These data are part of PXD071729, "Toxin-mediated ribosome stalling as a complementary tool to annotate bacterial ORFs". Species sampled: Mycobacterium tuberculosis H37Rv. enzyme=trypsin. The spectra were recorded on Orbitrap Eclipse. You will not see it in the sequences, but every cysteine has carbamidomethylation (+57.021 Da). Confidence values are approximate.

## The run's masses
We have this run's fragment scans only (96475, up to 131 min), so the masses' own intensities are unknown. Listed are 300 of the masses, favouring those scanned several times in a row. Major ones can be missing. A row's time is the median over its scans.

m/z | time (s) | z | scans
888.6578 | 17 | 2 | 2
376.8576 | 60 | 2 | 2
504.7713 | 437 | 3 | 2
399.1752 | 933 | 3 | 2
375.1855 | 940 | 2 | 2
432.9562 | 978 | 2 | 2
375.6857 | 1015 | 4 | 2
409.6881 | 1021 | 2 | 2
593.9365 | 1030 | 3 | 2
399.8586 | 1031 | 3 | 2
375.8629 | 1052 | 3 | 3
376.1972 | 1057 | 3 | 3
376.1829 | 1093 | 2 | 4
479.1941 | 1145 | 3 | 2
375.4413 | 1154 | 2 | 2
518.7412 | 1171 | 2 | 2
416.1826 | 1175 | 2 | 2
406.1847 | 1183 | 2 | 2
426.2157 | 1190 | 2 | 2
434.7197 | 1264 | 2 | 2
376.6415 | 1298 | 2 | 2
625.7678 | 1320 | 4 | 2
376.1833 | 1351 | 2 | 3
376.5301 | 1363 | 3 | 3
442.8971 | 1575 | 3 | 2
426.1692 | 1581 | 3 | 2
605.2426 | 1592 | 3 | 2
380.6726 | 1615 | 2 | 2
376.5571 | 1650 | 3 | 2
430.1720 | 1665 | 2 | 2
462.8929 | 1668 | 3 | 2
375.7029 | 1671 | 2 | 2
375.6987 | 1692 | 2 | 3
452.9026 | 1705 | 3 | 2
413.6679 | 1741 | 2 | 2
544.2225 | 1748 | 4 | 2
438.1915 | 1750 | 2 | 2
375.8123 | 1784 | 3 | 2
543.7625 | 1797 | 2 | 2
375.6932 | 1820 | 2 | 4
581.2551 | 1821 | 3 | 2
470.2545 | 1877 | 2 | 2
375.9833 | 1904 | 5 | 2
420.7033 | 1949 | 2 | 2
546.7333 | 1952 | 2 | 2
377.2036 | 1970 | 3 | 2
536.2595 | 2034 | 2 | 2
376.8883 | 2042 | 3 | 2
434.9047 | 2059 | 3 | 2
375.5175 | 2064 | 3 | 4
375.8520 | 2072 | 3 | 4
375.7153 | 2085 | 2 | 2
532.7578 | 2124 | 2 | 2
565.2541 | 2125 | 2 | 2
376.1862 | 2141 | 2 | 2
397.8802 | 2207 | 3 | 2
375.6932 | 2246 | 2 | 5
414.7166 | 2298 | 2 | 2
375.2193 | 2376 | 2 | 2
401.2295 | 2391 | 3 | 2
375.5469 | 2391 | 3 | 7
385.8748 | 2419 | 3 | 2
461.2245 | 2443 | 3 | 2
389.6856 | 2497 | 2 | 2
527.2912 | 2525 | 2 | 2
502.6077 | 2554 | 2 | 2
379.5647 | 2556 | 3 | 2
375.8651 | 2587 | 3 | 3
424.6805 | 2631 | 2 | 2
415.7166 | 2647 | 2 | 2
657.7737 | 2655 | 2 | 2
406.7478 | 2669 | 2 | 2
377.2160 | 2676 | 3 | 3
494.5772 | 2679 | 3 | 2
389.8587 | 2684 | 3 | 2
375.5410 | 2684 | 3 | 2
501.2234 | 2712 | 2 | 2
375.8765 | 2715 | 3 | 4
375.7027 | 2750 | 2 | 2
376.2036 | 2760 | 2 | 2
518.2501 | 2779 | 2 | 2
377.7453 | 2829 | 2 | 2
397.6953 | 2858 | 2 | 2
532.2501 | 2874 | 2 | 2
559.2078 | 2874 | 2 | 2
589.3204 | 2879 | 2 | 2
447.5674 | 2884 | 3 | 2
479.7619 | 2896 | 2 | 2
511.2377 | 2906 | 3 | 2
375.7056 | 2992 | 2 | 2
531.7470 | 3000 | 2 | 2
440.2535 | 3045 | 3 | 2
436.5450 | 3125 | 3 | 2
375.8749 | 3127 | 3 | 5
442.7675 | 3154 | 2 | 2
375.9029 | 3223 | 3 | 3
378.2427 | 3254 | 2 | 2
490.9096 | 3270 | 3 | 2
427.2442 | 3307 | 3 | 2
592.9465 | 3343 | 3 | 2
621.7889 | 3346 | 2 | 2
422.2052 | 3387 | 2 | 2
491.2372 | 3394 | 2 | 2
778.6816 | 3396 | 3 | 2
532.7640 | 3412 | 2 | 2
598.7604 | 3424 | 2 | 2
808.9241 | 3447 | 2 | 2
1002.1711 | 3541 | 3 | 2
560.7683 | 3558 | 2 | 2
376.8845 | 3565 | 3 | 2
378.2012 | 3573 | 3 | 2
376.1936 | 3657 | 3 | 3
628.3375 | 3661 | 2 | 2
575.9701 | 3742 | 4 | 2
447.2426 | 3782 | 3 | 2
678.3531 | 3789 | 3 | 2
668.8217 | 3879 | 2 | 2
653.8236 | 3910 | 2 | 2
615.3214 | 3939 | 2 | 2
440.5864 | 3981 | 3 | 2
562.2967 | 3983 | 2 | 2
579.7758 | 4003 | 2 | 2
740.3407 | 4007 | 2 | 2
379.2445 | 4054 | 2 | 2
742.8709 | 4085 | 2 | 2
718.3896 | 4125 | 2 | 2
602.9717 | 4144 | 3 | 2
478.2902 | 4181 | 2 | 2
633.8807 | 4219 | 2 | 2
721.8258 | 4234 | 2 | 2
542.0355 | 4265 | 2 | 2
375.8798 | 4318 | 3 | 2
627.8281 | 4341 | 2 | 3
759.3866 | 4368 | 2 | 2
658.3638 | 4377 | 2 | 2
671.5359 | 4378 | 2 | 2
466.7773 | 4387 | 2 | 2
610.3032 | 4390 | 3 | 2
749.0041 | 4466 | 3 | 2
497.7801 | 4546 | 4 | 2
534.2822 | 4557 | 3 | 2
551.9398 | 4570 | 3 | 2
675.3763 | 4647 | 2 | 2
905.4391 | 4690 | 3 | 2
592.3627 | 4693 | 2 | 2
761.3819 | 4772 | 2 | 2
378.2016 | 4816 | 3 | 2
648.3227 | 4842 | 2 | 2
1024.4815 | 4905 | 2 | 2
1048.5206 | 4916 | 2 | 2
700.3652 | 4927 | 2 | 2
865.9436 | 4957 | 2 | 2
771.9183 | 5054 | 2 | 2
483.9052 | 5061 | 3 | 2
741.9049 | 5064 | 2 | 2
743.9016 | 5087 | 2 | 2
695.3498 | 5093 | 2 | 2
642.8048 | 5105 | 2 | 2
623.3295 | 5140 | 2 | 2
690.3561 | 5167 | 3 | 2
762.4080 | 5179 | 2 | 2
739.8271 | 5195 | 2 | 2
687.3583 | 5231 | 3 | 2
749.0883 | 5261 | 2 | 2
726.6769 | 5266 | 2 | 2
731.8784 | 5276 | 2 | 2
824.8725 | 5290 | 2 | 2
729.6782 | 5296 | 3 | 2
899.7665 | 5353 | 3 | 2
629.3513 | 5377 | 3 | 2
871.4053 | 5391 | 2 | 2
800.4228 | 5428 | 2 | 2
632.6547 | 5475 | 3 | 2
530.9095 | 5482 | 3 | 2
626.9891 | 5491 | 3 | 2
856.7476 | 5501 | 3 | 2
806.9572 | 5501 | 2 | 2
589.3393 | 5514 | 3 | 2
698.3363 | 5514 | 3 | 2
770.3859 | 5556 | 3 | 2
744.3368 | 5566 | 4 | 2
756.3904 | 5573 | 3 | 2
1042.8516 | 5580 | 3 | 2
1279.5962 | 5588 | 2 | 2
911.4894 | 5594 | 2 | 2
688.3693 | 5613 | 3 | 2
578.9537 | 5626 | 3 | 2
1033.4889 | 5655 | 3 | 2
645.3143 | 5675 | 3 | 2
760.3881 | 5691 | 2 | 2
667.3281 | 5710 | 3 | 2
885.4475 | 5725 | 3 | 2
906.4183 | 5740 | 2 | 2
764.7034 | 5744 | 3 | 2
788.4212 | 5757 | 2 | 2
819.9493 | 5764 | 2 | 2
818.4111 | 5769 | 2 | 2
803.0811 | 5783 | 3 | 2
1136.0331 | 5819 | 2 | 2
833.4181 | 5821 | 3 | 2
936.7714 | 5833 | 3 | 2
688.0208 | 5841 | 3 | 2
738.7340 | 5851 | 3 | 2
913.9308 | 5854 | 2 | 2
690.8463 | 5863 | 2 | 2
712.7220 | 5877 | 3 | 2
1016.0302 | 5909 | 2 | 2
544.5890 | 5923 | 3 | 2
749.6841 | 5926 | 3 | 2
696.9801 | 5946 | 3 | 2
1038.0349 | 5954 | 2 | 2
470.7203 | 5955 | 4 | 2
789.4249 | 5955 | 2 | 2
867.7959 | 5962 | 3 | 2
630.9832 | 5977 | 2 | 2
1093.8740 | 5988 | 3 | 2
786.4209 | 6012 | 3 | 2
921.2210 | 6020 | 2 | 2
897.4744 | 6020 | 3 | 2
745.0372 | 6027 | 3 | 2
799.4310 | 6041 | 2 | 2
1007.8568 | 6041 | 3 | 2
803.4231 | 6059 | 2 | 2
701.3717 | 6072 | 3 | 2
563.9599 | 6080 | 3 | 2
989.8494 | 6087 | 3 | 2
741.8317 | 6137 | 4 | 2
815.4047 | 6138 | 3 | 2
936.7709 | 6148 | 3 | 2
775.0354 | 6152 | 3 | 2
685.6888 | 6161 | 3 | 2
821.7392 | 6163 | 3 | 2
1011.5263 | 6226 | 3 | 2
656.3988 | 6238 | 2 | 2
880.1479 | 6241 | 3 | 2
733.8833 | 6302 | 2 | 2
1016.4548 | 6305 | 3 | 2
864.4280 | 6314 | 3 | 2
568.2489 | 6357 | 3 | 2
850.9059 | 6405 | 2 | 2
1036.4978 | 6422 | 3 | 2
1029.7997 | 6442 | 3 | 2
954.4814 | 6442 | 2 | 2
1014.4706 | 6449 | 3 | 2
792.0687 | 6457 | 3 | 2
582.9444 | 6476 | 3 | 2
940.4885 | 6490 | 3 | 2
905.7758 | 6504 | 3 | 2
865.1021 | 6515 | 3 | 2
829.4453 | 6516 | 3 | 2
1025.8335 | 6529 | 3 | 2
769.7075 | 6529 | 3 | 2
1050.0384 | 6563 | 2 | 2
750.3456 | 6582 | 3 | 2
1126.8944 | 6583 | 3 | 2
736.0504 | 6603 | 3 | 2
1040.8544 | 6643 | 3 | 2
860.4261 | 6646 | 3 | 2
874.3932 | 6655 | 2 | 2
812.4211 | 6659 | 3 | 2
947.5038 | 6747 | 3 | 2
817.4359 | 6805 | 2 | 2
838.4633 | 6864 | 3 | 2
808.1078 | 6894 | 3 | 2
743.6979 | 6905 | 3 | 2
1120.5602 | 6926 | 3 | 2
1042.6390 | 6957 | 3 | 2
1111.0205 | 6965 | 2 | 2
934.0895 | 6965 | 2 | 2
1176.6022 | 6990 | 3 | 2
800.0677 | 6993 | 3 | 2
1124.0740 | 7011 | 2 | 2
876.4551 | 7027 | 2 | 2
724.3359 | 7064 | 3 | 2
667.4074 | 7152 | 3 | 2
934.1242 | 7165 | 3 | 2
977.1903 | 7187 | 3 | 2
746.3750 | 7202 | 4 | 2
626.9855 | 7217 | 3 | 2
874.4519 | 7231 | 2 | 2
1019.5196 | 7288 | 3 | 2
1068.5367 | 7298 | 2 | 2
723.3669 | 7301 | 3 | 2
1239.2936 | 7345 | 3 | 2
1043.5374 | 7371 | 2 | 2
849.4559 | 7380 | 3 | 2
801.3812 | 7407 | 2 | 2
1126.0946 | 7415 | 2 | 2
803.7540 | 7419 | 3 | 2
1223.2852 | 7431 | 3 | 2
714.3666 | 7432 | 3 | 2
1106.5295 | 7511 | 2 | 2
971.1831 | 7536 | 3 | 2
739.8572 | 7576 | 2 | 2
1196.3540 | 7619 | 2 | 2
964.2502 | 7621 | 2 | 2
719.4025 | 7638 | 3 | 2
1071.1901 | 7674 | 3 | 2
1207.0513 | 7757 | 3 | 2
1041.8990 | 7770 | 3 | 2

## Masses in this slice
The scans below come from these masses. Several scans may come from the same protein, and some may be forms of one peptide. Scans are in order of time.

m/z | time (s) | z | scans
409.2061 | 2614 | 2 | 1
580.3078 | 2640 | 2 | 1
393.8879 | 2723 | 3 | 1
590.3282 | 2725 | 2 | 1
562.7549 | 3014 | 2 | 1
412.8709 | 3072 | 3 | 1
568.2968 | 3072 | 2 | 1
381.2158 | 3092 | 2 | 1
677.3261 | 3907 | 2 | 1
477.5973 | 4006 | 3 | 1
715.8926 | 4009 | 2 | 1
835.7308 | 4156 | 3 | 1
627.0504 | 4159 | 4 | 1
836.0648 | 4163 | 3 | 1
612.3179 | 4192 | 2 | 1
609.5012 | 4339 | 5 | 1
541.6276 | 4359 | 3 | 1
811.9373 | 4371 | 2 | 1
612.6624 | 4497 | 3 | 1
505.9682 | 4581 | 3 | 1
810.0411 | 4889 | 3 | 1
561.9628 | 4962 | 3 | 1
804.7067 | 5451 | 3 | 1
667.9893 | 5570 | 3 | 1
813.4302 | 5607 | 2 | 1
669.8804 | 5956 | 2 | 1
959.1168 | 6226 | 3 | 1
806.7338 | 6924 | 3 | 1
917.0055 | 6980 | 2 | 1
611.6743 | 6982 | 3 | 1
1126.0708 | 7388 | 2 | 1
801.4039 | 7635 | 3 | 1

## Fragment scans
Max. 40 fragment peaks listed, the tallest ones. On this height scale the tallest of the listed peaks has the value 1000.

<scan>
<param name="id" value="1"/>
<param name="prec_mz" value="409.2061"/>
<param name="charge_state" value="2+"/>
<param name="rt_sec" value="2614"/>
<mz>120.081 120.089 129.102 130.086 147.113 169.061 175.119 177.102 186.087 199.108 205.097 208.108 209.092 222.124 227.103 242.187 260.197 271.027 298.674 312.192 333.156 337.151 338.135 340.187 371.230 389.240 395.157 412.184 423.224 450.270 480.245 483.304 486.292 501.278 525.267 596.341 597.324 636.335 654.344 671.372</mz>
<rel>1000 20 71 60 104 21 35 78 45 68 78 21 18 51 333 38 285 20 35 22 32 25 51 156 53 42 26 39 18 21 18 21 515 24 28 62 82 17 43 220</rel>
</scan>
Labelled peaks:
m/z 175.12: y1
Suggested sequence: DGDLLER (confidence 60%)
Protein: Multifunctional non-homologous end joining DNA repair protein LigD (ligD, P9WNV3), if the peptide is right
Probably co-isolated: FGQPEIK (2+, m/z 409.72): y1 147.11, b2 205.10, y2 260.20, b3 333.16, y3 389.24, y4 486.29, y6 671.37

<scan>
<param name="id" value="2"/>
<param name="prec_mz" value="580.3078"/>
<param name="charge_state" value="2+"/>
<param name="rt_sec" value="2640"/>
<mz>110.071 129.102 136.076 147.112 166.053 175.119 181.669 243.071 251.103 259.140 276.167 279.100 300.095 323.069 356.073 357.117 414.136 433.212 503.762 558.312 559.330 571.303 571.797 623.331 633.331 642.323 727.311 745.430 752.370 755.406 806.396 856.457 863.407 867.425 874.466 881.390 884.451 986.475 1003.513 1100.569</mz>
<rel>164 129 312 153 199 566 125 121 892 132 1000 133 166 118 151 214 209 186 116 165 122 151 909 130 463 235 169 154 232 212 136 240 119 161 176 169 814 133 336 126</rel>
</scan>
Labelled peaks:
m/z 175.12: y1
m/z 276.17: y2
m/z 745.43: y6
m/z 874.47: y7
m/z 1003.51: y8
m/z 642.32: b5
m/z 755.41: b6
m/z 884.45: b7
m/z 259.14: y2-NH3
m/z 856.46: y7-H2O
m/z 986.48: y8-NH3
m/z 867.43: b7-NH3
m/z 571.30: precursor-H2O^2+
m/z 571.80: precursor-NH3^2+
Suggested sequence: REENLLETR (confidence 99%)
Protein: ABC transporter ATP-binding/permease protein Rv1747 (Rv1747, O65934)

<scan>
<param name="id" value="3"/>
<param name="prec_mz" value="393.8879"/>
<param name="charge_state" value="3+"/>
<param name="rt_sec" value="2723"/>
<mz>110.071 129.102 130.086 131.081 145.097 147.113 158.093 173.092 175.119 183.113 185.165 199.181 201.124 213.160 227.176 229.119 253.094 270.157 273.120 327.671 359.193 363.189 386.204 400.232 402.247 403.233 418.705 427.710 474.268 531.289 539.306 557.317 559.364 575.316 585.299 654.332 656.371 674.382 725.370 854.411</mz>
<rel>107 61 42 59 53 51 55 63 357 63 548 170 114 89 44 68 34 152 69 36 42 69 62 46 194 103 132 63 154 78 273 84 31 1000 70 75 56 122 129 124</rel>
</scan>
Labelled peaks:
m/z 175.12: y1
m/z 402.25: y4
m/z 539.31: y5
m/z 270.16: y5^2+
m/z 654.33: y6
m/z 327.67: y6^2+
m/z 725.37: y7
m/z 363.19: y7^2+
m/z 854.41: y8
m/z 427.71: y8^2+
m/z 227.18: b2
m/z 158.09: y1-NH3
m/z 418.71: y8-H2O^2+
m/z 199.18: a2
m/z 110.07: imm(H)
Suggested sequence: LLVEADHGAVR (confidence 99%)
Protein: Multifunctional non-homologous end joining DNA repair protein LigD (ligD, P9WNV3)

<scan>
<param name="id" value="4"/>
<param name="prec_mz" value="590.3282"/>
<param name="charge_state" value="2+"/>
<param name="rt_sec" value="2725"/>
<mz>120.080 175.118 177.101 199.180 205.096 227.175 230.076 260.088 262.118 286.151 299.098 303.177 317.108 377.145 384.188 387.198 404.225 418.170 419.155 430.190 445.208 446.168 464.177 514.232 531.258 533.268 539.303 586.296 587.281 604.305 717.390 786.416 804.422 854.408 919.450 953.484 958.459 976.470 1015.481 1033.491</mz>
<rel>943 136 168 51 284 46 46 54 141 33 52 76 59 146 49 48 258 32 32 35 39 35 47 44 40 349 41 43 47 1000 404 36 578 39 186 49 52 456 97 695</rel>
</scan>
The same neutral mass as scan 3, in a different charge state and at about the same time. Shared peaks include that scan's b2, y1, y5 and y8.
Labelled peaks:
m/z 175.12: y1
m/z 539.30: y5
m/z 854.41: y8
m/z 953.48: y9
m/z 227.18: b2
m/z 199.18: a2
Suggested sequence: LLVEADHGAVR (confidence 90%)
Protein: Multifunctional non-homologous end joining DNA repair protein LigD (ligD, P9WNV3)
Probably co-isolated: FGGDSLAETQR (2+, m/z 590.78): b2 205.10, b3 262.12, y2 303.18, b4 377.15, y3 404.23, b5 464.18, y4 533.27, y5 604.31, y6 717.39, y7 804.42, y8 919.45, y9 976.47, y10 1033.49

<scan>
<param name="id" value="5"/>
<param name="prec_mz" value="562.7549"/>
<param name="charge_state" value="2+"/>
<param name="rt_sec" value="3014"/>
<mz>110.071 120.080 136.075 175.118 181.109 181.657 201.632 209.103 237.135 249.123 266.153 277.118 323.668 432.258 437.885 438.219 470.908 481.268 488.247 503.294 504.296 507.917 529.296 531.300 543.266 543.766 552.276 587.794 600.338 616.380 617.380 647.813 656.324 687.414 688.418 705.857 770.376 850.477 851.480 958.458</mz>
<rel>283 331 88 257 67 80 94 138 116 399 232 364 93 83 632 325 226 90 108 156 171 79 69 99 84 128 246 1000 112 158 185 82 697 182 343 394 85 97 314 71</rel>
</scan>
Labelled peaks:
m/z 175.12: y1
m/z 136.08: imm(Y)
Suggested sequence: YSEWTPEGR (confidence 60%)
Protein: Multifunctional non-homologous end joining DNA repair protein LigD (ligD, P9WNV3), if the peptide is right
Probably co-isolated: GSQYAIAGTVR (2+, m/z 561.80): y4 432.26, y5 503.29, y6 616.38, y7 687.41, y8 850.48

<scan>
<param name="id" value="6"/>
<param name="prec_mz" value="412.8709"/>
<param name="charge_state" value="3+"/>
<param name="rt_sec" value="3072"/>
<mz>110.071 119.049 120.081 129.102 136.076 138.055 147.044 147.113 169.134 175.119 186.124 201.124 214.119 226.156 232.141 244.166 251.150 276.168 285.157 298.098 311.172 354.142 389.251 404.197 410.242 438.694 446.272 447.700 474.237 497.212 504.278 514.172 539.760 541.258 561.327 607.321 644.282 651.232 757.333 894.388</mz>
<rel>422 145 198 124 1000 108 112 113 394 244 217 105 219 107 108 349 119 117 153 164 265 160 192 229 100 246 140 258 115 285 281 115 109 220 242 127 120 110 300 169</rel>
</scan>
Labelled peaks:
m/z 175.12: y1
m/z 276.17: y2
m/z 389.25: y3
m/z 504.28: y4
m/z 186.12: y3-H2O^2+
m/z 497.21: b4-H2O
m/z 644.28: b5-H2O
m/z 120.08: imm(F)
Suggested sequence: ENRDFADLTR (confidence 90%)
Protein: Possible lipid carrier protein or keto acyl-CoA thiolase (Rv0914c, I6XWJ8)
Probably co-isolated: YPVNVALHTDHCPK (4+, m/z 413.46): y1 147.11, y2 244.17, y3 404.20, b4 474.24, y4 541.26, y6 757.33, y7 894.39

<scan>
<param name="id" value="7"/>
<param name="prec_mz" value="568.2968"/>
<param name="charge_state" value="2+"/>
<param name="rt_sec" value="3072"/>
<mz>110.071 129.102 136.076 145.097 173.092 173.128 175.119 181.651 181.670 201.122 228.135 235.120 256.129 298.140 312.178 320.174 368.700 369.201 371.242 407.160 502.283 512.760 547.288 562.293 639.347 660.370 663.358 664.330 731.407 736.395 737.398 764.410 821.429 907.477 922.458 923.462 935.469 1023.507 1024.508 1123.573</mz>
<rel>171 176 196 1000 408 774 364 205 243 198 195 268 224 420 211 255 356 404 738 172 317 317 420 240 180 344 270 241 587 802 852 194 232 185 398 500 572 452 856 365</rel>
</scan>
Labelled peaks:
m/z 175.12: y1
m/z 663.36: y6
m/z 764.41: y7
m/z 821.43: y8
m/z 935.47: y9
m/z 201.12: b2
m/z 298.14: b3-NH3
m/z 173.13: a2
Suggested sequence: SINGTFVNGAR (confidence 99%)
Protein: ABC transporter ATP-binding/permease protein Rv1747 (Rv1747, O65934)
Probably co-isolated: TATTGM(+15.99)VTGEPHMPVR (3+, m/z 567.61): b2 173.09, y3 371.24, y4 502.28, y6 736.40, y8 922.46, y9 1023.51

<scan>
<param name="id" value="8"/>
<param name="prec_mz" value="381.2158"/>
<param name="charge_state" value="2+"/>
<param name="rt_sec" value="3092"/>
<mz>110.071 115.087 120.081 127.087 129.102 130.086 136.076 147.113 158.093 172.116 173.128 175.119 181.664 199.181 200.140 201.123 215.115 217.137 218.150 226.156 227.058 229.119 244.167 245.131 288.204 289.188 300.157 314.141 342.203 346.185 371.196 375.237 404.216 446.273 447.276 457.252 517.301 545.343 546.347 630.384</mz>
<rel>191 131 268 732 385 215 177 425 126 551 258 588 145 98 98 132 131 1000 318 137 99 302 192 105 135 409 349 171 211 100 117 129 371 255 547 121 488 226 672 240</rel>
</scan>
Labelled peaks:
m/z 147.11: y1
m/z 218.15: y2
m/z 289.19: y3
m/z 404.22: y4
m/z 517.30: y5
m/z 630.38: y6
m/z 245.13: b2
m/z 129.10: y1-H2O
m/z 130.09: y1-NH3
m/z 200.14: y2-H2O
m/z 201.12: y2-NH3
m/z 217.14: a2
m/z 300.16: internal-LDA
m/z 342.20: internal-LLD
m/z 371.20: internal-LDAA
Suggested sequence: MLLDAAK (confidence 99%)
Protein: Possible lipid carrier protein or keto acyl-CoA thiolase (Rv0914c, I6XWJ8)

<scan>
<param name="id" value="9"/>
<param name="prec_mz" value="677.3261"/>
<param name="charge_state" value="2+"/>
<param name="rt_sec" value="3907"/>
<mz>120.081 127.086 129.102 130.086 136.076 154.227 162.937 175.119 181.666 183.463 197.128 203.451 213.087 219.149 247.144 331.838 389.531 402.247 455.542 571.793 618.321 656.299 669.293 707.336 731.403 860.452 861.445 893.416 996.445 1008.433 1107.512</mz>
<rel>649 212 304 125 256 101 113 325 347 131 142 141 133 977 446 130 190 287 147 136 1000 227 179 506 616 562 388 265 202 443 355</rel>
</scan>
Labelled peaks:
m/z 707.34: y7
m/z 893.42: y8
m/z 1008.43: y9
m/z 1107.51: y10
m/z 247.14: b2
m/z 129.10: y1-H2O
m/z 130.09: y1-NH3
m/z 219.15: a2
m/z 120.08: imm(F)
Suggested sequence: VFVDWSQNSGSK (confidence 90%)
Protein: Multifunctional non-homologous end joining DNA repair protein LigD (ligD, P9WNV3)

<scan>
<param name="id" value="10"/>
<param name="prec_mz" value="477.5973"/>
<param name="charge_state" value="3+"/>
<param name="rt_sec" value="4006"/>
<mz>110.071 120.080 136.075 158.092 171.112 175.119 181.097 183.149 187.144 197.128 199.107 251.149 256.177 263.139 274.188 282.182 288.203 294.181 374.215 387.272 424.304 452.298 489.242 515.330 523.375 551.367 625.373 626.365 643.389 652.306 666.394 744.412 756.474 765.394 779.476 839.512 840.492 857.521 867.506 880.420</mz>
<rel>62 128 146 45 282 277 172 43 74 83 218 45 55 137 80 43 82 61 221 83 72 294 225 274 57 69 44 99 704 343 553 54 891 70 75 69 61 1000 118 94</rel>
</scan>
Labelled peaks:
m/z 175.12: y1
m/z 374.22: y3
m/z 489.24: y4
m/z 652.31: y5
m/z 765.39: y6
m/z 880.42: y7
m/z 256.18: b2
m/z 452.30: b4
m/z 551.37: b5
m/z 666.39: b6
m/z 779.48: b7
m/z 158.09: y1-NH3
m/z 120.08: b2-NH3^2+
m/z 424.30: a4
m/z 523.38: a5
m/z 136.08: imm(Y)
Suggested sequence: RVPVVDIYDAQR (confidence 99%)
Protein: ABC transporter ATP-binding/permease protein Rv1747 (Rv1747, O65934)
Probably co-isolated: PTIQQLVR (2+, m/z 477.79): b2 199.11, y2 274.19, y3 387.27, y4 515.33, y5 643.39, y6 756.47, y7 857.52

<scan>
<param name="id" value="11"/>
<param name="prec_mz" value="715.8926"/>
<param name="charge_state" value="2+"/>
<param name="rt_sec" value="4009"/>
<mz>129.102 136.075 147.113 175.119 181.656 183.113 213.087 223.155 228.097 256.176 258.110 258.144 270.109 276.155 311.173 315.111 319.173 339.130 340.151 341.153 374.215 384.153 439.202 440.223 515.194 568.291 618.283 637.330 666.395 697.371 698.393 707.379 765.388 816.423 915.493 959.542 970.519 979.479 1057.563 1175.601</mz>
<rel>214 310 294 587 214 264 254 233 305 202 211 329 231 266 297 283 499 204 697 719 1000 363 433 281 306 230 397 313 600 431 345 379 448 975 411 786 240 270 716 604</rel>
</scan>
The same neutral mass as scan 10, at another charge and at about the same time. Recurring here: scan 10's b2, b6, y1, y3 and y6.
Labelled peaks:
m/z 175.12: y1
m/z 374.22: y3
m/z 765.39: y6
m/z 979.48: y8
m/z 1175.60: y10
m/z 256.18: b2
m/z 666.40: b6
m/z 1057.56: b9
m/z 707.38: precursor-NH3^2+
m/z 136.08: imm(Y)
Suggested sequence: RVPVVDIYDAQR (confidence 90%)
Protein: ABC transporter ATP-binding/permease protein Rv1747 (Rv1747, O65934)

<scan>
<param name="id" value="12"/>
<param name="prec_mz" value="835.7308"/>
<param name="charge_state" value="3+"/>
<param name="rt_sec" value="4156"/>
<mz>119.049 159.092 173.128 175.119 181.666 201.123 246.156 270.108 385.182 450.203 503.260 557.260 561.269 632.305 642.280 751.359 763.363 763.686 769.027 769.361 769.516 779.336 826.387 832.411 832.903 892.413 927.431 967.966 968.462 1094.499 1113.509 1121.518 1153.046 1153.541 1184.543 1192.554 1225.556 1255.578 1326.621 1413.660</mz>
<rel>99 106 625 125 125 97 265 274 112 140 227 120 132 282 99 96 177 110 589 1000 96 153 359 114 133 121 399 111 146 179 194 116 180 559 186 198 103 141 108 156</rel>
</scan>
Labelled peaks:
m/z 175.12: y1
m/z 246.16: y2
m/z 503.26: y5
m/z 632.31: y6
m/z 769.36: y7
m/z 385.18: y7^2+
m/z 826.39: y8
m/z 927.43: y9
m/z 1113.51: y10
m/z 557.26: y10^2+
m/z 1184.54: y11
m/z 1255.58: y12
m/z 1326.62: y13
m/z 1413.66: y14
m/z 832.41: y16^2+
m/z 967.97: y19^2+
m/z 1153.05: y23^2+
m/z 769.03: y23^3+
m/z 201.12: b2
m/z 751.36: y7-H2O
m/z 1121.52: b23-H2O^2+
m/z 173.13: a2
m/z 270.11: internal-PGD
m/z 159.09: imm(W)
m/z 968.46: y19^2+ 13C
Suggested sequence: TVPGDTAAEHLSAAAWTGHEGAEAR (confidence 99%)
Protein: Possible lipid carrier protein or keto acyl-CoA thiolase (Rv0914c, I6XWJ8)

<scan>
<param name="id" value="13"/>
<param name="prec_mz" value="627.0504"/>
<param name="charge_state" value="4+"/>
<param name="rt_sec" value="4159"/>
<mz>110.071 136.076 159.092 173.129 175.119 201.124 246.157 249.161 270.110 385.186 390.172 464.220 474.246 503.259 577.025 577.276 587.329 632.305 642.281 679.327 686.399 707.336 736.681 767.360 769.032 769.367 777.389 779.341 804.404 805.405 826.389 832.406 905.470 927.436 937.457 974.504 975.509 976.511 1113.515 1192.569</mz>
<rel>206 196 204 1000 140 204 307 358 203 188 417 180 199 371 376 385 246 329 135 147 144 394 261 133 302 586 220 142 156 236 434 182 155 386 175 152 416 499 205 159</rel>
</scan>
The same neutral mass as scan 12, in a different charge state and at about the same time. Recurring here: scan 12's y6, y7, y7^2+, y8, y9, y10, y16^2+ and y23^3+.
Labelled peaks:
m/z 175.12: y1
m/z 246.16: y2
m/z 503.26: y5
m/z 632.31: y6
m/z 769.37: y7
m/z 385.19: y7^2+
m/z 826.39: y8
m/z 927.44: y9
m/z 464.22: y9^2+
m/z 1113.52: y10
m/z 707.34: y14^2+
m/z 832.41: y16^2+
m/z 679.33: y20^3+
m/z 736.68: y22^3+
m/z 769.03: y23^3+
m/z 577.03: y23^4+
m/z 201.12: b2
m/z 937.46: b19^2+
m/z 173.13: a2
m/z 270.11: internal-PGD
m/z 110.07: imm(H)
m/z 159.09: imm(W)
m/z 577.28: y23^4+ 13C
Suggested sequence: TVPGDTAAEHLSAAAWTGHEGAEAR (confidence 99%)
Protein: Possible lipid carrier protein or keto acyl-CoA thiolase (Rv0914c, I6XWJ8)

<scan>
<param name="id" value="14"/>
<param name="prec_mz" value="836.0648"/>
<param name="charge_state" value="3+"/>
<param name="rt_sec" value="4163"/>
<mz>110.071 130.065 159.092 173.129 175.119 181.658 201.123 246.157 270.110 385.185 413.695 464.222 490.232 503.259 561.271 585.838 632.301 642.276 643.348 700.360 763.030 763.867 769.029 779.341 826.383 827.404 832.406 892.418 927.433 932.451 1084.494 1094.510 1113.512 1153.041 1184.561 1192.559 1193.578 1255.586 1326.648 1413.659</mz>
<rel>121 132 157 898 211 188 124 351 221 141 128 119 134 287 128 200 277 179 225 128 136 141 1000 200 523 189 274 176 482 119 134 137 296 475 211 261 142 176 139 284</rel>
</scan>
Labelled peaks:
m/z 175.12: y1
m/z 246.16: y2
m/z 503.26: y5
m/z 632.30: y6
m/z 385.19: y7^2+
m/z 826.38: y8
m/z 413.70: y8^2+
m/z 927.43: y9
m/z 464.22: y9^2+
m/z 1113.51: y10
m/z 1184.56: y11
m/z 1255.59: y12
m/z 1413.66: y14
m/z 763.87: y15^2+
m/z 832.41: y16^2+
m/z 932.45: y18^2+
m/z 1153.04: y23^2+
m/z 769.03: y23^3+
m/z 201.12: b2
m/z 490.23: b10^2+
m/z 1193.58: y24-H2O^2+
m/z 173.13: a2
m/z 270.11: internal-PGD
m/z 110.07: imm(H)
m/z 159.09: imm(W)
Suggested sequence: TVPGDTAAEHLSAAAWTGHEGAEAR as its M+1 isotope (confidence 99%)
Protein: Possible lipid carrier protein or keto acyl-CoA thiolase (Rv0914c, I6XWJ8)

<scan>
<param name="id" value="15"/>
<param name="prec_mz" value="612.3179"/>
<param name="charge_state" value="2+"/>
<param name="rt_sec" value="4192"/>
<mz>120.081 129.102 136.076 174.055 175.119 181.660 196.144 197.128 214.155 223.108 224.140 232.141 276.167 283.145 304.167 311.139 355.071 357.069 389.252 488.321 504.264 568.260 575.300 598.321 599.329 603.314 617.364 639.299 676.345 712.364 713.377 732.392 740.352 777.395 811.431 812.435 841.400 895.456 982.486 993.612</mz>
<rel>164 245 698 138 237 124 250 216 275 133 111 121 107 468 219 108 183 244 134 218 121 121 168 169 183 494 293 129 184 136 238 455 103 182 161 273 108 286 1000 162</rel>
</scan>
Labelled peaks:
m/z 175.12: y1
m/z 276.17: y2
m/z 389.25: y3
m/z 488.32: y4
m/z 617.36: y5
m/z 732.39: y6
m/z 895.46: y7
m/z 982.49: y8
m/z 224.14: b2-H2O
m/z 214.16: a2
m/z 603.31: precursor-H2O^2+
m/z 136.08: imm(Y)
Suggested sequence: QLSYDEVLTR (confidence 99%)
Protein: Multifunctional non-homologous end joining DNA repair protein LigD (ligD, P9WNV3)

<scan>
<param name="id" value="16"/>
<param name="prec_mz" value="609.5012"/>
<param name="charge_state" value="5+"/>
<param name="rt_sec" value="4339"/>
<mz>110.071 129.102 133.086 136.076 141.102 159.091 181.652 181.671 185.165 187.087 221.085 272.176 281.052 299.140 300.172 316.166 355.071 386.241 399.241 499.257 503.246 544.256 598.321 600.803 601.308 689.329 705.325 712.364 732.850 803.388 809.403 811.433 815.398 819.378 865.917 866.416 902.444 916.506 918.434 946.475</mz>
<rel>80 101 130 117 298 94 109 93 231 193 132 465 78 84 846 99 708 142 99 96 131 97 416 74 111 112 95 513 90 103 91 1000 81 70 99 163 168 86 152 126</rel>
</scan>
Labelled peaks:
m/z 809.40: y7
m/z 946.48: y8
m/z 316.17: y8^3+
m/z 815.40: y14^2+
m/z 865.92: y15^2+
m/z 866.42: b24^3+
m/z 732.85: y13-H2O^2+
m/z 185.17: a2
m/z 110.07: imm(H)
m/z 136.08: imm(Y)
Suggested sequence: LVAGYTHPTDGTVTFEGHNVHAEYASLR as its M+1 isotope (confidence 50%)
Protein: ABC transporter ATP-binding/permease protein Rv1747 (Rv1747, O65934), if the peptide is right

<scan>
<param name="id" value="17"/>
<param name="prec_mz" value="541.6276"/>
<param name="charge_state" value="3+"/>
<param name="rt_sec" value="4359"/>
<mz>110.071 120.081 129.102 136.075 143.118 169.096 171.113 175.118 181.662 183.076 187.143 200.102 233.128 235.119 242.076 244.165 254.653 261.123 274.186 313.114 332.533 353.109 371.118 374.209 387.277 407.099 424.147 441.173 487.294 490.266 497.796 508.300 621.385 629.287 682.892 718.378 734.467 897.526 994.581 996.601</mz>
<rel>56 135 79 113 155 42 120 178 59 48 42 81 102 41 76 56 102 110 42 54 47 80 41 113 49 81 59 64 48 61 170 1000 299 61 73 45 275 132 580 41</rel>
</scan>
Labelled peaks:
m/z 175.12: y1
m/z 274.19: y2
m/z 508.30: y4
m/z 254.65: y4^2+
m/z 621.39: y5
m/z 734.47: y6
m/z 897.53: y7
m/z 994.58: y8
m/z 497.80: y8^2+
m/z 171.11: b2
m/z 629.29: b7
m/z 718.38: y13-NH3^2+
m/z 143.12: a2
m/z 169.10: internal-AP
m/z 200.10: internal-AQ
m/z 233.13: internal-PY-CO
m/z 235.12: internal-PH
m/z 261.12: internal-PY
m/z 374.21: internal-PYL
m/z 487.29: internal-PYLL
m/z 110.07: imm(H)
m/z 136.08: imm(Y)
Suggested sequence: VAQGDSAPYLLPHVR (confidence 99%)
Protein: Possible lipid carrier protein or keto acyl-CoA thiolase (Rv0914c, I6XWJ8)

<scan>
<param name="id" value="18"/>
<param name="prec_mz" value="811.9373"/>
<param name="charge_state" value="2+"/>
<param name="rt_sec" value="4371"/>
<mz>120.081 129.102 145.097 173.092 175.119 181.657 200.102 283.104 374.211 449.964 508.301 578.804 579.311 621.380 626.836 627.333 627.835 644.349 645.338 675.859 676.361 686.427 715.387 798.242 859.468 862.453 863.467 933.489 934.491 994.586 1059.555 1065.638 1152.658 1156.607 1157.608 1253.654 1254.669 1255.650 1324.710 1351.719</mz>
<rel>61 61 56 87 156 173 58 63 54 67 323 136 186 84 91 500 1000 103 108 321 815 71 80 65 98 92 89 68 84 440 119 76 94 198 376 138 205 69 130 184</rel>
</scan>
Same neutral mass as scan 17, at another charge and at about the same time. The peaks in common include that scan's y1, y4, y5 and y8.
Labelled peaks:
m/z 175.12: y1
m/z 508.30: y4
m/z 621.38: y5
m/z 994.59: y8
m/z 1065.64: y9
m/z 1152.66: y10
m/z 1324.71: y12
Suggested sequence: VAQGDSAPYLLPHVR (confidence 99%)
Protein: Possible lipid carrier protein or keto acyl-CoA thiolase (Rv0914c, I6XWJ8)

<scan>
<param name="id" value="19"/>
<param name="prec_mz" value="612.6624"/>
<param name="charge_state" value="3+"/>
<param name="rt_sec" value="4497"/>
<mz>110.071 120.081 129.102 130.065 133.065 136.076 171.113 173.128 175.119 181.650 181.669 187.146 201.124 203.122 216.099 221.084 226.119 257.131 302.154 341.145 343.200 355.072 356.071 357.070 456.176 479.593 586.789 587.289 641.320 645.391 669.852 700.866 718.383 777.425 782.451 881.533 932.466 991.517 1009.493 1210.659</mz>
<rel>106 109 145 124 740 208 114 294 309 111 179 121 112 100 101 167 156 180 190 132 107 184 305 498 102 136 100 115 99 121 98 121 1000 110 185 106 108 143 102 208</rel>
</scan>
Labelled peaks:
m/z 645.39: y6
m/z 782.45: y7
m/z 881.53: y8
m/z 1210.66: y11
m/z 669.85: y12^2+
m/z 718.38: y13^2+
m/z 171.11: b2
m/z 302.15: b3
m/z 129.10: y1-H2O
m/z 587.29: b11-H2O^2+
m/z 341.15: internal-PQD
m/z 343.20: internal-QLT
m/z 456.18: internal-PQDD
m/z 110.07: imm(H)
Suggested sequence: IGMVPQDDVVHGQLTVK (confidence 99%)
Protein: ABC transporter ATP-binding/permease protein Rv1747 (Rv1747, O65934)

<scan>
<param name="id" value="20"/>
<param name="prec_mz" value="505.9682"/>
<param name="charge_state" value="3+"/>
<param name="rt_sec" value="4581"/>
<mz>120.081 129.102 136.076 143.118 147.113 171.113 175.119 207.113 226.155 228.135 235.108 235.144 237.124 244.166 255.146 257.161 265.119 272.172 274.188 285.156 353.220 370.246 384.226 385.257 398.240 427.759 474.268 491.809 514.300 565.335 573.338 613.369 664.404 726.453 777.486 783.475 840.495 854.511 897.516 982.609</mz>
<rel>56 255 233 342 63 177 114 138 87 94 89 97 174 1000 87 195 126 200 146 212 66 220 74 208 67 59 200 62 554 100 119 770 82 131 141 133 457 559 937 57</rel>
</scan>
Labelled peaks:
m/z 175.12: y1
m/z 274.19: y2
m/z 474.27: y4
m/z 573.34: y5
m/z 854.51: y8
m/z 427.76: y8^2+
m/z 982.61: y9
m/z 491.81: y9^2+
m/z 171.11: b2
m/z 257.16: y2-NH3
m/z 143.12: a2
m/z 244.17: a3
m/z 136.08: imm(Y)
Suggested sequence: GITYVKPALVAEVR (confidence 99%)
Protein: Multifunctional non-homologous end joining DNA repair protein LigD (ligD, P9WNV3)
Probably co-isolated: LGGGLVEIPR (2+, m/z 505.80): b3 228.14, y2 272.17, b4 285.16, y3 385.26, b5 398.24, y4 514.30, y5 613.37, y6 726.45, y7 783.48, y8 840.50, y9 897.52

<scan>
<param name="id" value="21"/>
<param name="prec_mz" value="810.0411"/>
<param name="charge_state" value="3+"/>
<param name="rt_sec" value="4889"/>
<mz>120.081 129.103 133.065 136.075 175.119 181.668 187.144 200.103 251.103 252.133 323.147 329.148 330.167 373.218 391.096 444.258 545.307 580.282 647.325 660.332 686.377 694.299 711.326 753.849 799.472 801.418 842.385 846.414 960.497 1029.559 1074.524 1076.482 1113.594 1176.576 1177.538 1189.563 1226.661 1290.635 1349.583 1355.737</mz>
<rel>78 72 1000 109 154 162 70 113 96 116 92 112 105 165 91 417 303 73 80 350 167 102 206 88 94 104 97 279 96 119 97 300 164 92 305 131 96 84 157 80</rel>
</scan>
Labelled peaks:
m/z 175.12: y1
m/z 444.26: y4
m/z 545.31: y5
m/z 660.33: y6
m/z 846.41: y7
m/z 1074.52: y9
m/z 1349.58: y11
m/z 323.15: b3
m/z 711.33: b7
m/z 647.33: b7-CH4SO
m/z 694.30: b7-NH3
m/z 391.10: internal-CDD
Suggested sequence: QGHLGAM(+15.99)PATVCDDLWDTPATR (confidence 90%)
Protein: Possible lipid carrier protein or keto acyl-CoA thiolase (Rv0914c, I6XWJ8)

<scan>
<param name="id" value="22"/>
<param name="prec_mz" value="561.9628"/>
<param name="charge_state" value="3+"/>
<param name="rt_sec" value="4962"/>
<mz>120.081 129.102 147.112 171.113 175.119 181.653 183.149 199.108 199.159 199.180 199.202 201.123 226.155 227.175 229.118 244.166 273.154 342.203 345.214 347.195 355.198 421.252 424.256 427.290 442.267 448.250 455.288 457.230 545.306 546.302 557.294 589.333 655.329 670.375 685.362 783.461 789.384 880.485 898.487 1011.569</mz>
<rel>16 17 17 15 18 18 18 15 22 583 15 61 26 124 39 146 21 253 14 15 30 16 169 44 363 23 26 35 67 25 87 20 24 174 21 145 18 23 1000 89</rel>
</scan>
Labelled peaks:
m/z 175.12: y1
m/z 448.25: y4
m/z 545.31: y5
m/z 273.15: y5^2+
m/z 789.38: y7
m/z 171.11: b2
m/z 421.25: b4
m/z 685.36: b6
Suggested sequence: GLHLYTPLDEPVSSR (confidence 90%)
Protein: Multifunctional non-homologous end joining DNA repair protein LigD (ligD, P9WNV3)

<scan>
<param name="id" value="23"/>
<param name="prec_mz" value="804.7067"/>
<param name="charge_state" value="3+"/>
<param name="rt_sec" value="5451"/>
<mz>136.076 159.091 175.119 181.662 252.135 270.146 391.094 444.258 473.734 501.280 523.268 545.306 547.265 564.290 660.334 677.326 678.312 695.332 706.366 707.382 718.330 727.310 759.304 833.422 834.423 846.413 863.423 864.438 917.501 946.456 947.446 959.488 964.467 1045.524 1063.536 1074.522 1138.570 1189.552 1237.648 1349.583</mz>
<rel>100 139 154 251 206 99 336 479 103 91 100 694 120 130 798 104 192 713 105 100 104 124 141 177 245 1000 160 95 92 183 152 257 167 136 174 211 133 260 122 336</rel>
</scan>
Against scan 21, this peptide measures about 16.00 Da lighter. The peaks in common include scan 21's y1, y4, y5, y6, y7, y9 and y11. Shifted by that mass: that scan's b7 to 695.33.
Labelled peaks:
m/z 175.12: y1
m/z 444.26: y4
m/z 545.31: y5
m/z 660.33: y6
m/z 846.41: y7
m/z 959.49: y8
m/z 1074.52: y9
m/z 1189.55: y10
m/z 1349.58: y11
m/z 564.29: b6
m/z 695.33: b7
m/z 863.42: b9
m/z 964.47: b10
m/z 1063.54: b11
m/z 727.31: b14^2+
m/z 547.27: b6-NH3
m/z 677.33: b7-H2O
m/z 946.46: b10-H2O
m/z 947.45: b10-NH3
m/z 473.73: b10-H2O^2+
m/z 1045.52: b11-H2O
m/z 523.27: b11-H2O^2+
m/z 252.14: internal-PAT-H2O
m/z 270.15: internal-PAT
m/z 391.09: internal-CDD
m/z 159.09: imm(W)
Suggested sequence: QGHLGAMPATVCDDLWDTPATR (confidence 99%)
Protein: Possible lipid carrier protein or keto acyl-CoA thiolase (Rv0914c, I6XWJ8)

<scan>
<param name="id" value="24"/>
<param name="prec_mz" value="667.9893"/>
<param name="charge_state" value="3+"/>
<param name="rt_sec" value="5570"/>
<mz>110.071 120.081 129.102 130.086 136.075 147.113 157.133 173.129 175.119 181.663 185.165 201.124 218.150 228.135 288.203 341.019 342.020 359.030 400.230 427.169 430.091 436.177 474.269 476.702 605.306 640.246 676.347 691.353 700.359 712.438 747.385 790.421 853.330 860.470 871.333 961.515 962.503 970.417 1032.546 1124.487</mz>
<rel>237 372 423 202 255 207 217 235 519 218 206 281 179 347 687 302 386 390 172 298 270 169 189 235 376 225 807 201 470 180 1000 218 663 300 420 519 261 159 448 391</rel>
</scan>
Labelled peaks:
m/z 175.12: y1
m/z 288.20: y2
m/z 474.27: y4
m/z 605.31: y5
m/z 676.35: y6
m/z 747.39: y7
m/z 860.47: y8
m/z 961.52: y9
m/z 1032.55: y10
m/z 640.25: b6
m/z 871.33: b9
m/z 436.18: b9^2+
m/z 970.42: b10
m/z 853.33: b9-H2O
m/z 427.17: b9-H2O^2+
m/z 476.70: b10-H2O^2+
m/z 1124.49: b12-H2O
m/z 110.07: imm(H)
Suggested sequence: HEAACASGSVATLAAMADLR (confidence 99%)
Protein: Possible lipid carrier protein or keto acyl-CoA thiolase (Rv0914c, I6XWJ8)

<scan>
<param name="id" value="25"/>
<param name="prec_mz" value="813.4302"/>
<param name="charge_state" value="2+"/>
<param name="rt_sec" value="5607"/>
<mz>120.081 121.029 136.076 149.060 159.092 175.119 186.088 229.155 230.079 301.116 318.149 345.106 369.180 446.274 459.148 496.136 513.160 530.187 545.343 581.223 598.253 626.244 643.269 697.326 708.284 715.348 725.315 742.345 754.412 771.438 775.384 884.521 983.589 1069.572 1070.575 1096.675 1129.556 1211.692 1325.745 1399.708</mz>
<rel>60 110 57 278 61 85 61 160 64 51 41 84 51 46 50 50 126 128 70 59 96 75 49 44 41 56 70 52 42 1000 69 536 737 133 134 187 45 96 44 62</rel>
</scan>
Labelled peaks:
m/z 175.12: y1
m/z 446.27: y4
m/z 545.34: y5
m/z 771.44: y7
m/z 884.52: y8
m/z 983.59: y9
m/z 1096.68: y10
m/z 1211.69: y11
m/z 1325.75: y12
m/z 186.09: b2
m/z 301.12: b3
m/z 530.19: b5
m/z 643.27: b6
m/z 742.35: b7
m/z 754.41: y7-NH3
m/z 513.16: b5-NH3
m/z 626.24: b6-NH3
m/z 725.32: b7-NH3
m/z 230.08: internal-ND
m/z 345.11: internal-DND
m/z 459.15: internal-NDND
Suggested sequence: ANDNDIVIPEVLASR (confidence 99%)
Protein: ABC transporter ATP-binding/permease protein Rv1747 (Rv1747, O65934)

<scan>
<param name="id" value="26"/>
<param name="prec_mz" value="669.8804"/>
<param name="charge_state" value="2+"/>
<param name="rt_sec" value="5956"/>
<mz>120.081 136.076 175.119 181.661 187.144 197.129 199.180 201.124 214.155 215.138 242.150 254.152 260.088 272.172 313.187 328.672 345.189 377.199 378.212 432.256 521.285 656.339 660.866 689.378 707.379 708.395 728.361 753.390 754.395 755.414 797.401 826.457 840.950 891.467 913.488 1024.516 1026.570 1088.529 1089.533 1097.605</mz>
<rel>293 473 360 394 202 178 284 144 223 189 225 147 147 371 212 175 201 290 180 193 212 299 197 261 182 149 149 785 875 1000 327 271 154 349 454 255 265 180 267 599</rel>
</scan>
Labelled peaks:
m/z 175.12: y1
m/z 755.41: y6
m/z 378.21: y6^2+
m/z 826.46: y7
m/z 913.49: y8
m/z 1026.57: y9
m/z 1097.61: y10
m/z 242.15: b2
m/z 313.19: b3
m/z 214.16: a2
m/z 660.87: precursor-H2O^2+
Suggested sequence: QLALSAPPWLSR (confidence 99%)
Protein: Multifunctional non-homologous end joining DNA repair protein LigD (ligD, P9WNV3)

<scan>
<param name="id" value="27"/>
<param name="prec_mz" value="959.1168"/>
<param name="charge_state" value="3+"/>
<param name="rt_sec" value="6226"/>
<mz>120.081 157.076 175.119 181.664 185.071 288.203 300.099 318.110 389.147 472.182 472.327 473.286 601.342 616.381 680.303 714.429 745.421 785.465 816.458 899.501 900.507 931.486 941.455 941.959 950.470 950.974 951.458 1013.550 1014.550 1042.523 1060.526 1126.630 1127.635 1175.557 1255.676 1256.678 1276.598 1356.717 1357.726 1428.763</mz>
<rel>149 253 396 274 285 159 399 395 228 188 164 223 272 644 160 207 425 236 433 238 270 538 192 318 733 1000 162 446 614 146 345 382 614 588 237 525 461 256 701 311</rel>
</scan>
Labelled peaks:
m/z 175.12: y1
m/z 288.20: y2
m/z 472.33: y4
m/z 616.38: y6
m/z 745.42: y7
m/z 816.46: y8
m/z 931.49: y9
m/z 1060.53: y10
m/z 1175.56: y11
m/z 1276.60: y12
m/z 1042.52: y10-H2O
m/z 680.30: b6-H2O
m/z 120.08: imm(F)
Suggested sequence: ASQYTFM(+15.99)VENIGELTDEDAEGSALLR (confidence 90%)
Protein: ESX-1 secretion-associated protein EspH (espH, O69732)

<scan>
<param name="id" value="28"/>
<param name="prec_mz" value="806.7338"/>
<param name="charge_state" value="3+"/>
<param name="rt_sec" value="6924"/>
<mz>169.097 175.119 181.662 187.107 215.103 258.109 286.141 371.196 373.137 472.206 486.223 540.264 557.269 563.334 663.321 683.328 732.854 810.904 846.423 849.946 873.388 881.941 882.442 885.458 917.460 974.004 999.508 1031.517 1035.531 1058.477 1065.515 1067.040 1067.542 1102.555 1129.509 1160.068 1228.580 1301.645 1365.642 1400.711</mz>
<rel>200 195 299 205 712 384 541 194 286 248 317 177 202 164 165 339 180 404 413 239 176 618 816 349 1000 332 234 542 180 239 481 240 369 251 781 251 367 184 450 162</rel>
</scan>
Labelled peaks:
m/z 175.12: y1
m/z 540.26: y4
m/z 873.39: y7
m/z 1058.48: y9
m/z 1129.51: y10
m/z 1228.58: y11
m/z 1365.64: y12
m/z 683.33: y12^2+
m/z 732.85: y13^2+
m/z 810.90: y15^2+
m/z 846.42: y16^2+
m/z 881.94: y17^2+
m/z 917.46: y18^2+
m/z 974.00: y19^2+
m/z 1031.52: y20^2+
m/z 1067.04: y21^2+
m/z 1102.56: y22^2+
m/z 1160.07: y23^2+
m/z 215.10: b2
m/z 286.14: b3
m/z 472.21: b5
m/z 1065.52: y10-CH4SO
m/z 1301.65: y12-CH4SO
m/z 1400.71: y13-CH4SO
m/z 849.95: y17-CH4SO^2+
m/z 885.46: y18-CH4SO^2+
m/z 187.11: a2
m/z 258.11: internal-DAA
m/z 371.20: internal-AADL
m/z 373.14: internal-DAAD
m/z 882.44: y17^2+ 13C
m/z 1067.54: y21^2+ 13C
Suggested sequence: VDAADLAAAGVVHVANAFGEM(+15.99)FAR (confidence 99%)
Protein: Possible lipid carrier protein or keto acyl-CoA thiolase (Rv0914c, I6XWJ8)

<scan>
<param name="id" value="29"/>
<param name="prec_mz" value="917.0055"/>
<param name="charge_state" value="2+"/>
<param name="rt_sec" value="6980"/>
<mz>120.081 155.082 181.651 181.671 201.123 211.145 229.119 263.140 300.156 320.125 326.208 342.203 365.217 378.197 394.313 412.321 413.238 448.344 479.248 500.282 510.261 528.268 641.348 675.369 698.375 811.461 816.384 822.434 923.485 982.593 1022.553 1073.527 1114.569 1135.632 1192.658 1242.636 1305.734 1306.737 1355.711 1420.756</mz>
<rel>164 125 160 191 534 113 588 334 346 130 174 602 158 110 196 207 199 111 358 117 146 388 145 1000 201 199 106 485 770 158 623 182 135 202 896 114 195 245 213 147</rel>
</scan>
Labelled peaks:
m/z 378.20: y4
m/z 479.25: y5
m/z 675.37: y7
m/z 822.43: y8
m/z 923.49: y9
m/z 1022.55: y10
m/z 1135.63: y11
m/z 1192.66: y12
m/z 1305.73: y13
m/z 1420.76: y14
m/z 229.12: b2
m/z 342.20: b3
m/z 413.24: b4
m/z 528.27: b5
m/z 641.35: b6
m/z 698.38: b7
m/z 811.46: b8
m/z 510.26: b5-H2O
m/z 201.12: a2
m/z 300.16: internal-LAD
m/z 120.08: imm(F)
m/z 1306.74: y13 13C
Suggested sequence: DLLADIGLVTFPVTSGSK (confidence 99%)
Protein: Multifunctional non-homologous end joining DNA repair protein LigD (ligD, P9WNV3)

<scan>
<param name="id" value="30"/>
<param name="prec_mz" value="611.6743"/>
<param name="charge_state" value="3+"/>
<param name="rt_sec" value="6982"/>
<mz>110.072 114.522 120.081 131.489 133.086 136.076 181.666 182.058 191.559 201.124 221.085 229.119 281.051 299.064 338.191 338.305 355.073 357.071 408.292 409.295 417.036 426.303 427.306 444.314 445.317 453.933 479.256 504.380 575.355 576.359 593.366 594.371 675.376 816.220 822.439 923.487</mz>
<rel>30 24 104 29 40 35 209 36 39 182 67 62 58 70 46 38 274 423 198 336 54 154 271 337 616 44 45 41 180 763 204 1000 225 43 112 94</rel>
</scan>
Same neutral mass as scan 29, at another charge and at about the same time. The peaks in common include that scan's b2, y7, y8 and y9.
Labelled peaks:
m/z 675.38: y7
m/z 338.19: y7^2+
m/z 822.44: y8
m/z 923.49: y9
m/z 229.12: b2
m/z 201.12: a2
m/z 120.08: imm(F)
Suggested sequence: DLLADIGLVTFPVTSGSK (confidence 60%)
Protein: Multifunctional non-homologous end joining DNA repair protein LigD (ligD, P9WNV3), if the peptide is right

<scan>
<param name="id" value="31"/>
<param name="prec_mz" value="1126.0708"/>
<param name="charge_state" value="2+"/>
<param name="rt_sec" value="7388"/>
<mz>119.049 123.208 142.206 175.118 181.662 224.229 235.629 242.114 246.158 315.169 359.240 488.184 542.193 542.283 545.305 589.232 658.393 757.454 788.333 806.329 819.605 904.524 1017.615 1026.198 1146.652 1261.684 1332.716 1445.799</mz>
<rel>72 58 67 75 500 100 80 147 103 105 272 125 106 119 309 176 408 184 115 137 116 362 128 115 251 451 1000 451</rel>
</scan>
Labelled peaks:
m/z 175.12: y1
m/z 246.16: y2
m/z 359.24: y3
m/z 545.31: y5
m/z 658.39: y6
m/z 757.45: y7
m/z 904.52: y8
m/z 1017.62: y9
m/z 1146.65: y10
m/z 1261.68: y11
m/z 1332.72: y12
m/z 1445.80: y13
m/z 806.33: b8
m/z 242.11: b3-H2O
m/z 589.23: b6-H2O
m/z 788.33: b8-H2O
Suggested sequence: ATSMSEAQLADEIFVIADLAR (confidence 99%)
Protein: ESX-1 secretion-associated protein EspH (espH, O69732)

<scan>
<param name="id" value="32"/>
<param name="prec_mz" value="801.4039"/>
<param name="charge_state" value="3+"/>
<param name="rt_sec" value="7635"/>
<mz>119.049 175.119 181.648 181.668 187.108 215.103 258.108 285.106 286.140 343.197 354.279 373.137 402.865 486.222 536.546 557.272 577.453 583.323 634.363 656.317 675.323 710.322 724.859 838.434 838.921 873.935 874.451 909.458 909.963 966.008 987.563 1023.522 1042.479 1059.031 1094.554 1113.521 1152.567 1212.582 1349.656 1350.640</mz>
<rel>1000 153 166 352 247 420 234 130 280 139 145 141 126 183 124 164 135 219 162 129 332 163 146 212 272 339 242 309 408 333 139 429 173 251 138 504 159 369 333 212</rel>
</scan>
Against scan 28, the neutral mass is about 15.99 Da lighter. Shared peaks include that scan's b2, b3 and y1. Moved by the same mass, divided by the ion's charge: scan 28's y9 to 1042.48, y10 to 1113.52, y11 to 1212.58, y12 to 1349.66, y12^2+ to 675.32.
Labelled peaks:
m/z 175.12: y1
m/z 710.32: y6
m/z 1042.48: y9
m/z 1113.52: y10
m/z 1212.58: y11
m/z 1349.66: y12
m/z 675.32: y12^2+
m/z 724.86: y13^2+
m/z 838.43: y16^2+
m/z 873.94: y17^2+
m/z 909.46: y18^2+
m/z 966.01: y19^2+
m/z 1023.52: y20^2+
m/z 1059.03: y21^2+
m/z 1094.55: y22^2+
m/z 215.10: b2
m/z 286.14: b3
m/z 656.32: b7
m/z 187.11: a2
m/z 258.11: internal-DAA
m/z 373.14: internal-DAAD
m/z 909.96: y18^2+ 13C
Suggested sequence: VDAADLAAAGVVHVANAFGEMFAR (confidence 99%)
Protein: Possible lipid carrier protein or keto acyl-CoA thiolase (Rv0914c, I6XWJ8)

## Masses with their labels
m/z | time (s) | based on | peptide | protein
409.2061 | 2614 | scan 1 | DGDLLER (uncertain) | ligD, if the peptide is right
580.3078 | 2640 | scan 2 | REENLLETR | Rv1747
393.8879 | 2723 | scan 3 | LLVEADHGAVR | ligD
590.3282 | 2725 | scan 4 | LLVEADHGAVR | ligD
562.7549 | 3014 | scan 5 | YSEWTPEGR (uncertain) | ligD, if the peptide is right
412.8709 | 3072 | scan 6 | ENRDFADLTR | Possible lipid carrier protein or keto acyl-CoA thiolase (I6XWJ8)
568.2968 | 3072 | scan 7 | SINGTFVNGAR | Rv1747
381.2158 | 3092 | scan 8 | MLLDAAK | Possible lipid carrier protein or keto acyl-CoA thiolase (I6XWJ8)
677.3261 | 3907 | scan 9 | VFVDWSQNSGSK | ligD
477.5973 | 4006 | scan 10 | RVPVVDIYDAQR | Rv1747
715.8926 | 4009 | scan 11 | RVPVVDIYDAQR | Rv1747
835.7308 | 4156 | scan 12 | TVPGDTAAEHLSAAAWTGHEGAEAR | Possible lipid carrier protein or keto acyl-CoA thiolase (I6XWJ8)
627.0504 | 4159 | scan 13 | TVPGDTAAEHLSAAAWTGHEGAEAR | Possible lipid carrier protein or keto acyl-CoA thiolase (I6XWJ8)
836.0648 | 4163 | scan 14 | TVPGDTAAEHLSAAAWTGHEGAEAR as its M+1 isotope | Possible lipid carrier protein or keto acyl-CoA thiolase (I6XWJ8)
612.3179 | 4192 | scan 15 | QLSYDEVLTR | ligD
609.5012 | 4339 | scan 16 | LVAGYTHPTDGTVTFEGHNVHAEYASLR as its M+1 isotope (uncertain) | Rv1747, if the peptide is right
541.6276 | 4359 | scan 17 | VAQGDSAPYLLPHVR | Possible lipid carrier protein or keto acyl-CoA thiolase (I6XWJ8)
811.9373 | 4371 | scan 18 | VAQGDSAPYLLPHVR | Possible lipid carrier protein or keto acyl-CoA thiolase (I6XWJ8)
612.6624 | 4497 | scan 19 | IGMVPQDDVVHGQLTVK | Rv1747
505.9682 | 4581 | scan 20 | GITYVKPALVAEVR | ligD
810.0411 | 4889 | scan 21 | QGHLGAM(+15.99)PATVCDDLWDTPATR | Possible lipid carrier protein or keto acyl-CoA thiolase (I6XWJ8)
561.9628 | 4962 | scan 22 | GLHLYTPLDEPVSSR | ligD
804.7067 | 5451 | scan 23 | QGHLGAMPATVCDDLWDTPATR | Possible lipid carrier protein or keto acyl-CoA thiolase (I6XWJ8)
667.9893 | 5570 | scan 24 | HEAACASGSVATLAAMADLR | Possible lipid carrier protein or keto acyl-CoA thiolase (I6XWJ8)
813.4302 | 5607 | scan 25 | ANDNDIVIPEVLASR | Rv1747
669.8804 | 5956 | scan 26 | QLALSAPPWLSR | ligD
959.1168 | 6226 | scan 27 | ASQYTFM(+15.99)VENIGELTDEDAEGSALLR | espH
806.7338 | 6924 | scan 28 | VDAADLAAAGVVHVANAFGEM(+15.99)FAR | Possible lipid carrier protein or keto acyl-CoA thiolase (I6XWJ8)
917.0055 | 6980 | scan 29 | DLLADIGLVTFPVTSGSK | ligD
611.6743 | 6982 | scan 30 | DLLADIGLVTFPVTSGSK (uncertain) | ligD, if the peptide is right
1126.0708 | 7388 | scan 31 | ATSMSEAQLADEIFVIADLAR | espH
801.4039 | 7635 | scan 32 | VDAADLAAAGVVHVANAFGEMFAR | Possible lipid carrier protein or keto acyl-CoA thiolase (I6XWJ8)

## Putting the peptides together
- Scans 2, 7, 10, 11, 19 and 25: 5 peptides of ABC transporter ATP-binding/permease protein Rv1747 (Rv1747, O65934). These scans cover residues 77-88, 235-249, 268-278, 307-315 and 394-410 of its 865 residues. Scan 16 may belong here too.
- Scans 3, 4, 9, 15, 20, 22, 26 and 29: 7 peptides of Multifunctional non-homologous end joining DNA repair protein LigD (ligD, P9WNV3). These scans cover residues 67-78, 158-190, 224-235, 267-276, 487-497 and 716-729 of its 759 residues. Scans 1, 5 and 30 may belong here too.
- Scans 6, 8, 12, 13, 14, 17, 18, 21, 23, 24, 28 and 32: 7 peptides of Possible lipid carrier protein or keto acyl-CoA thiolase (Rv0914c, I6XWJ8). These scans cover residues 22-31, 43-108, 125-149, 270-284 and 366-372 of its 412 residues.
- Scans 27 and 31: 2 peptides of ESX-1 secretion-associated protein EspH (espH, O69732). These scans cover residues 94-114 and 119-144 of its 183 residues.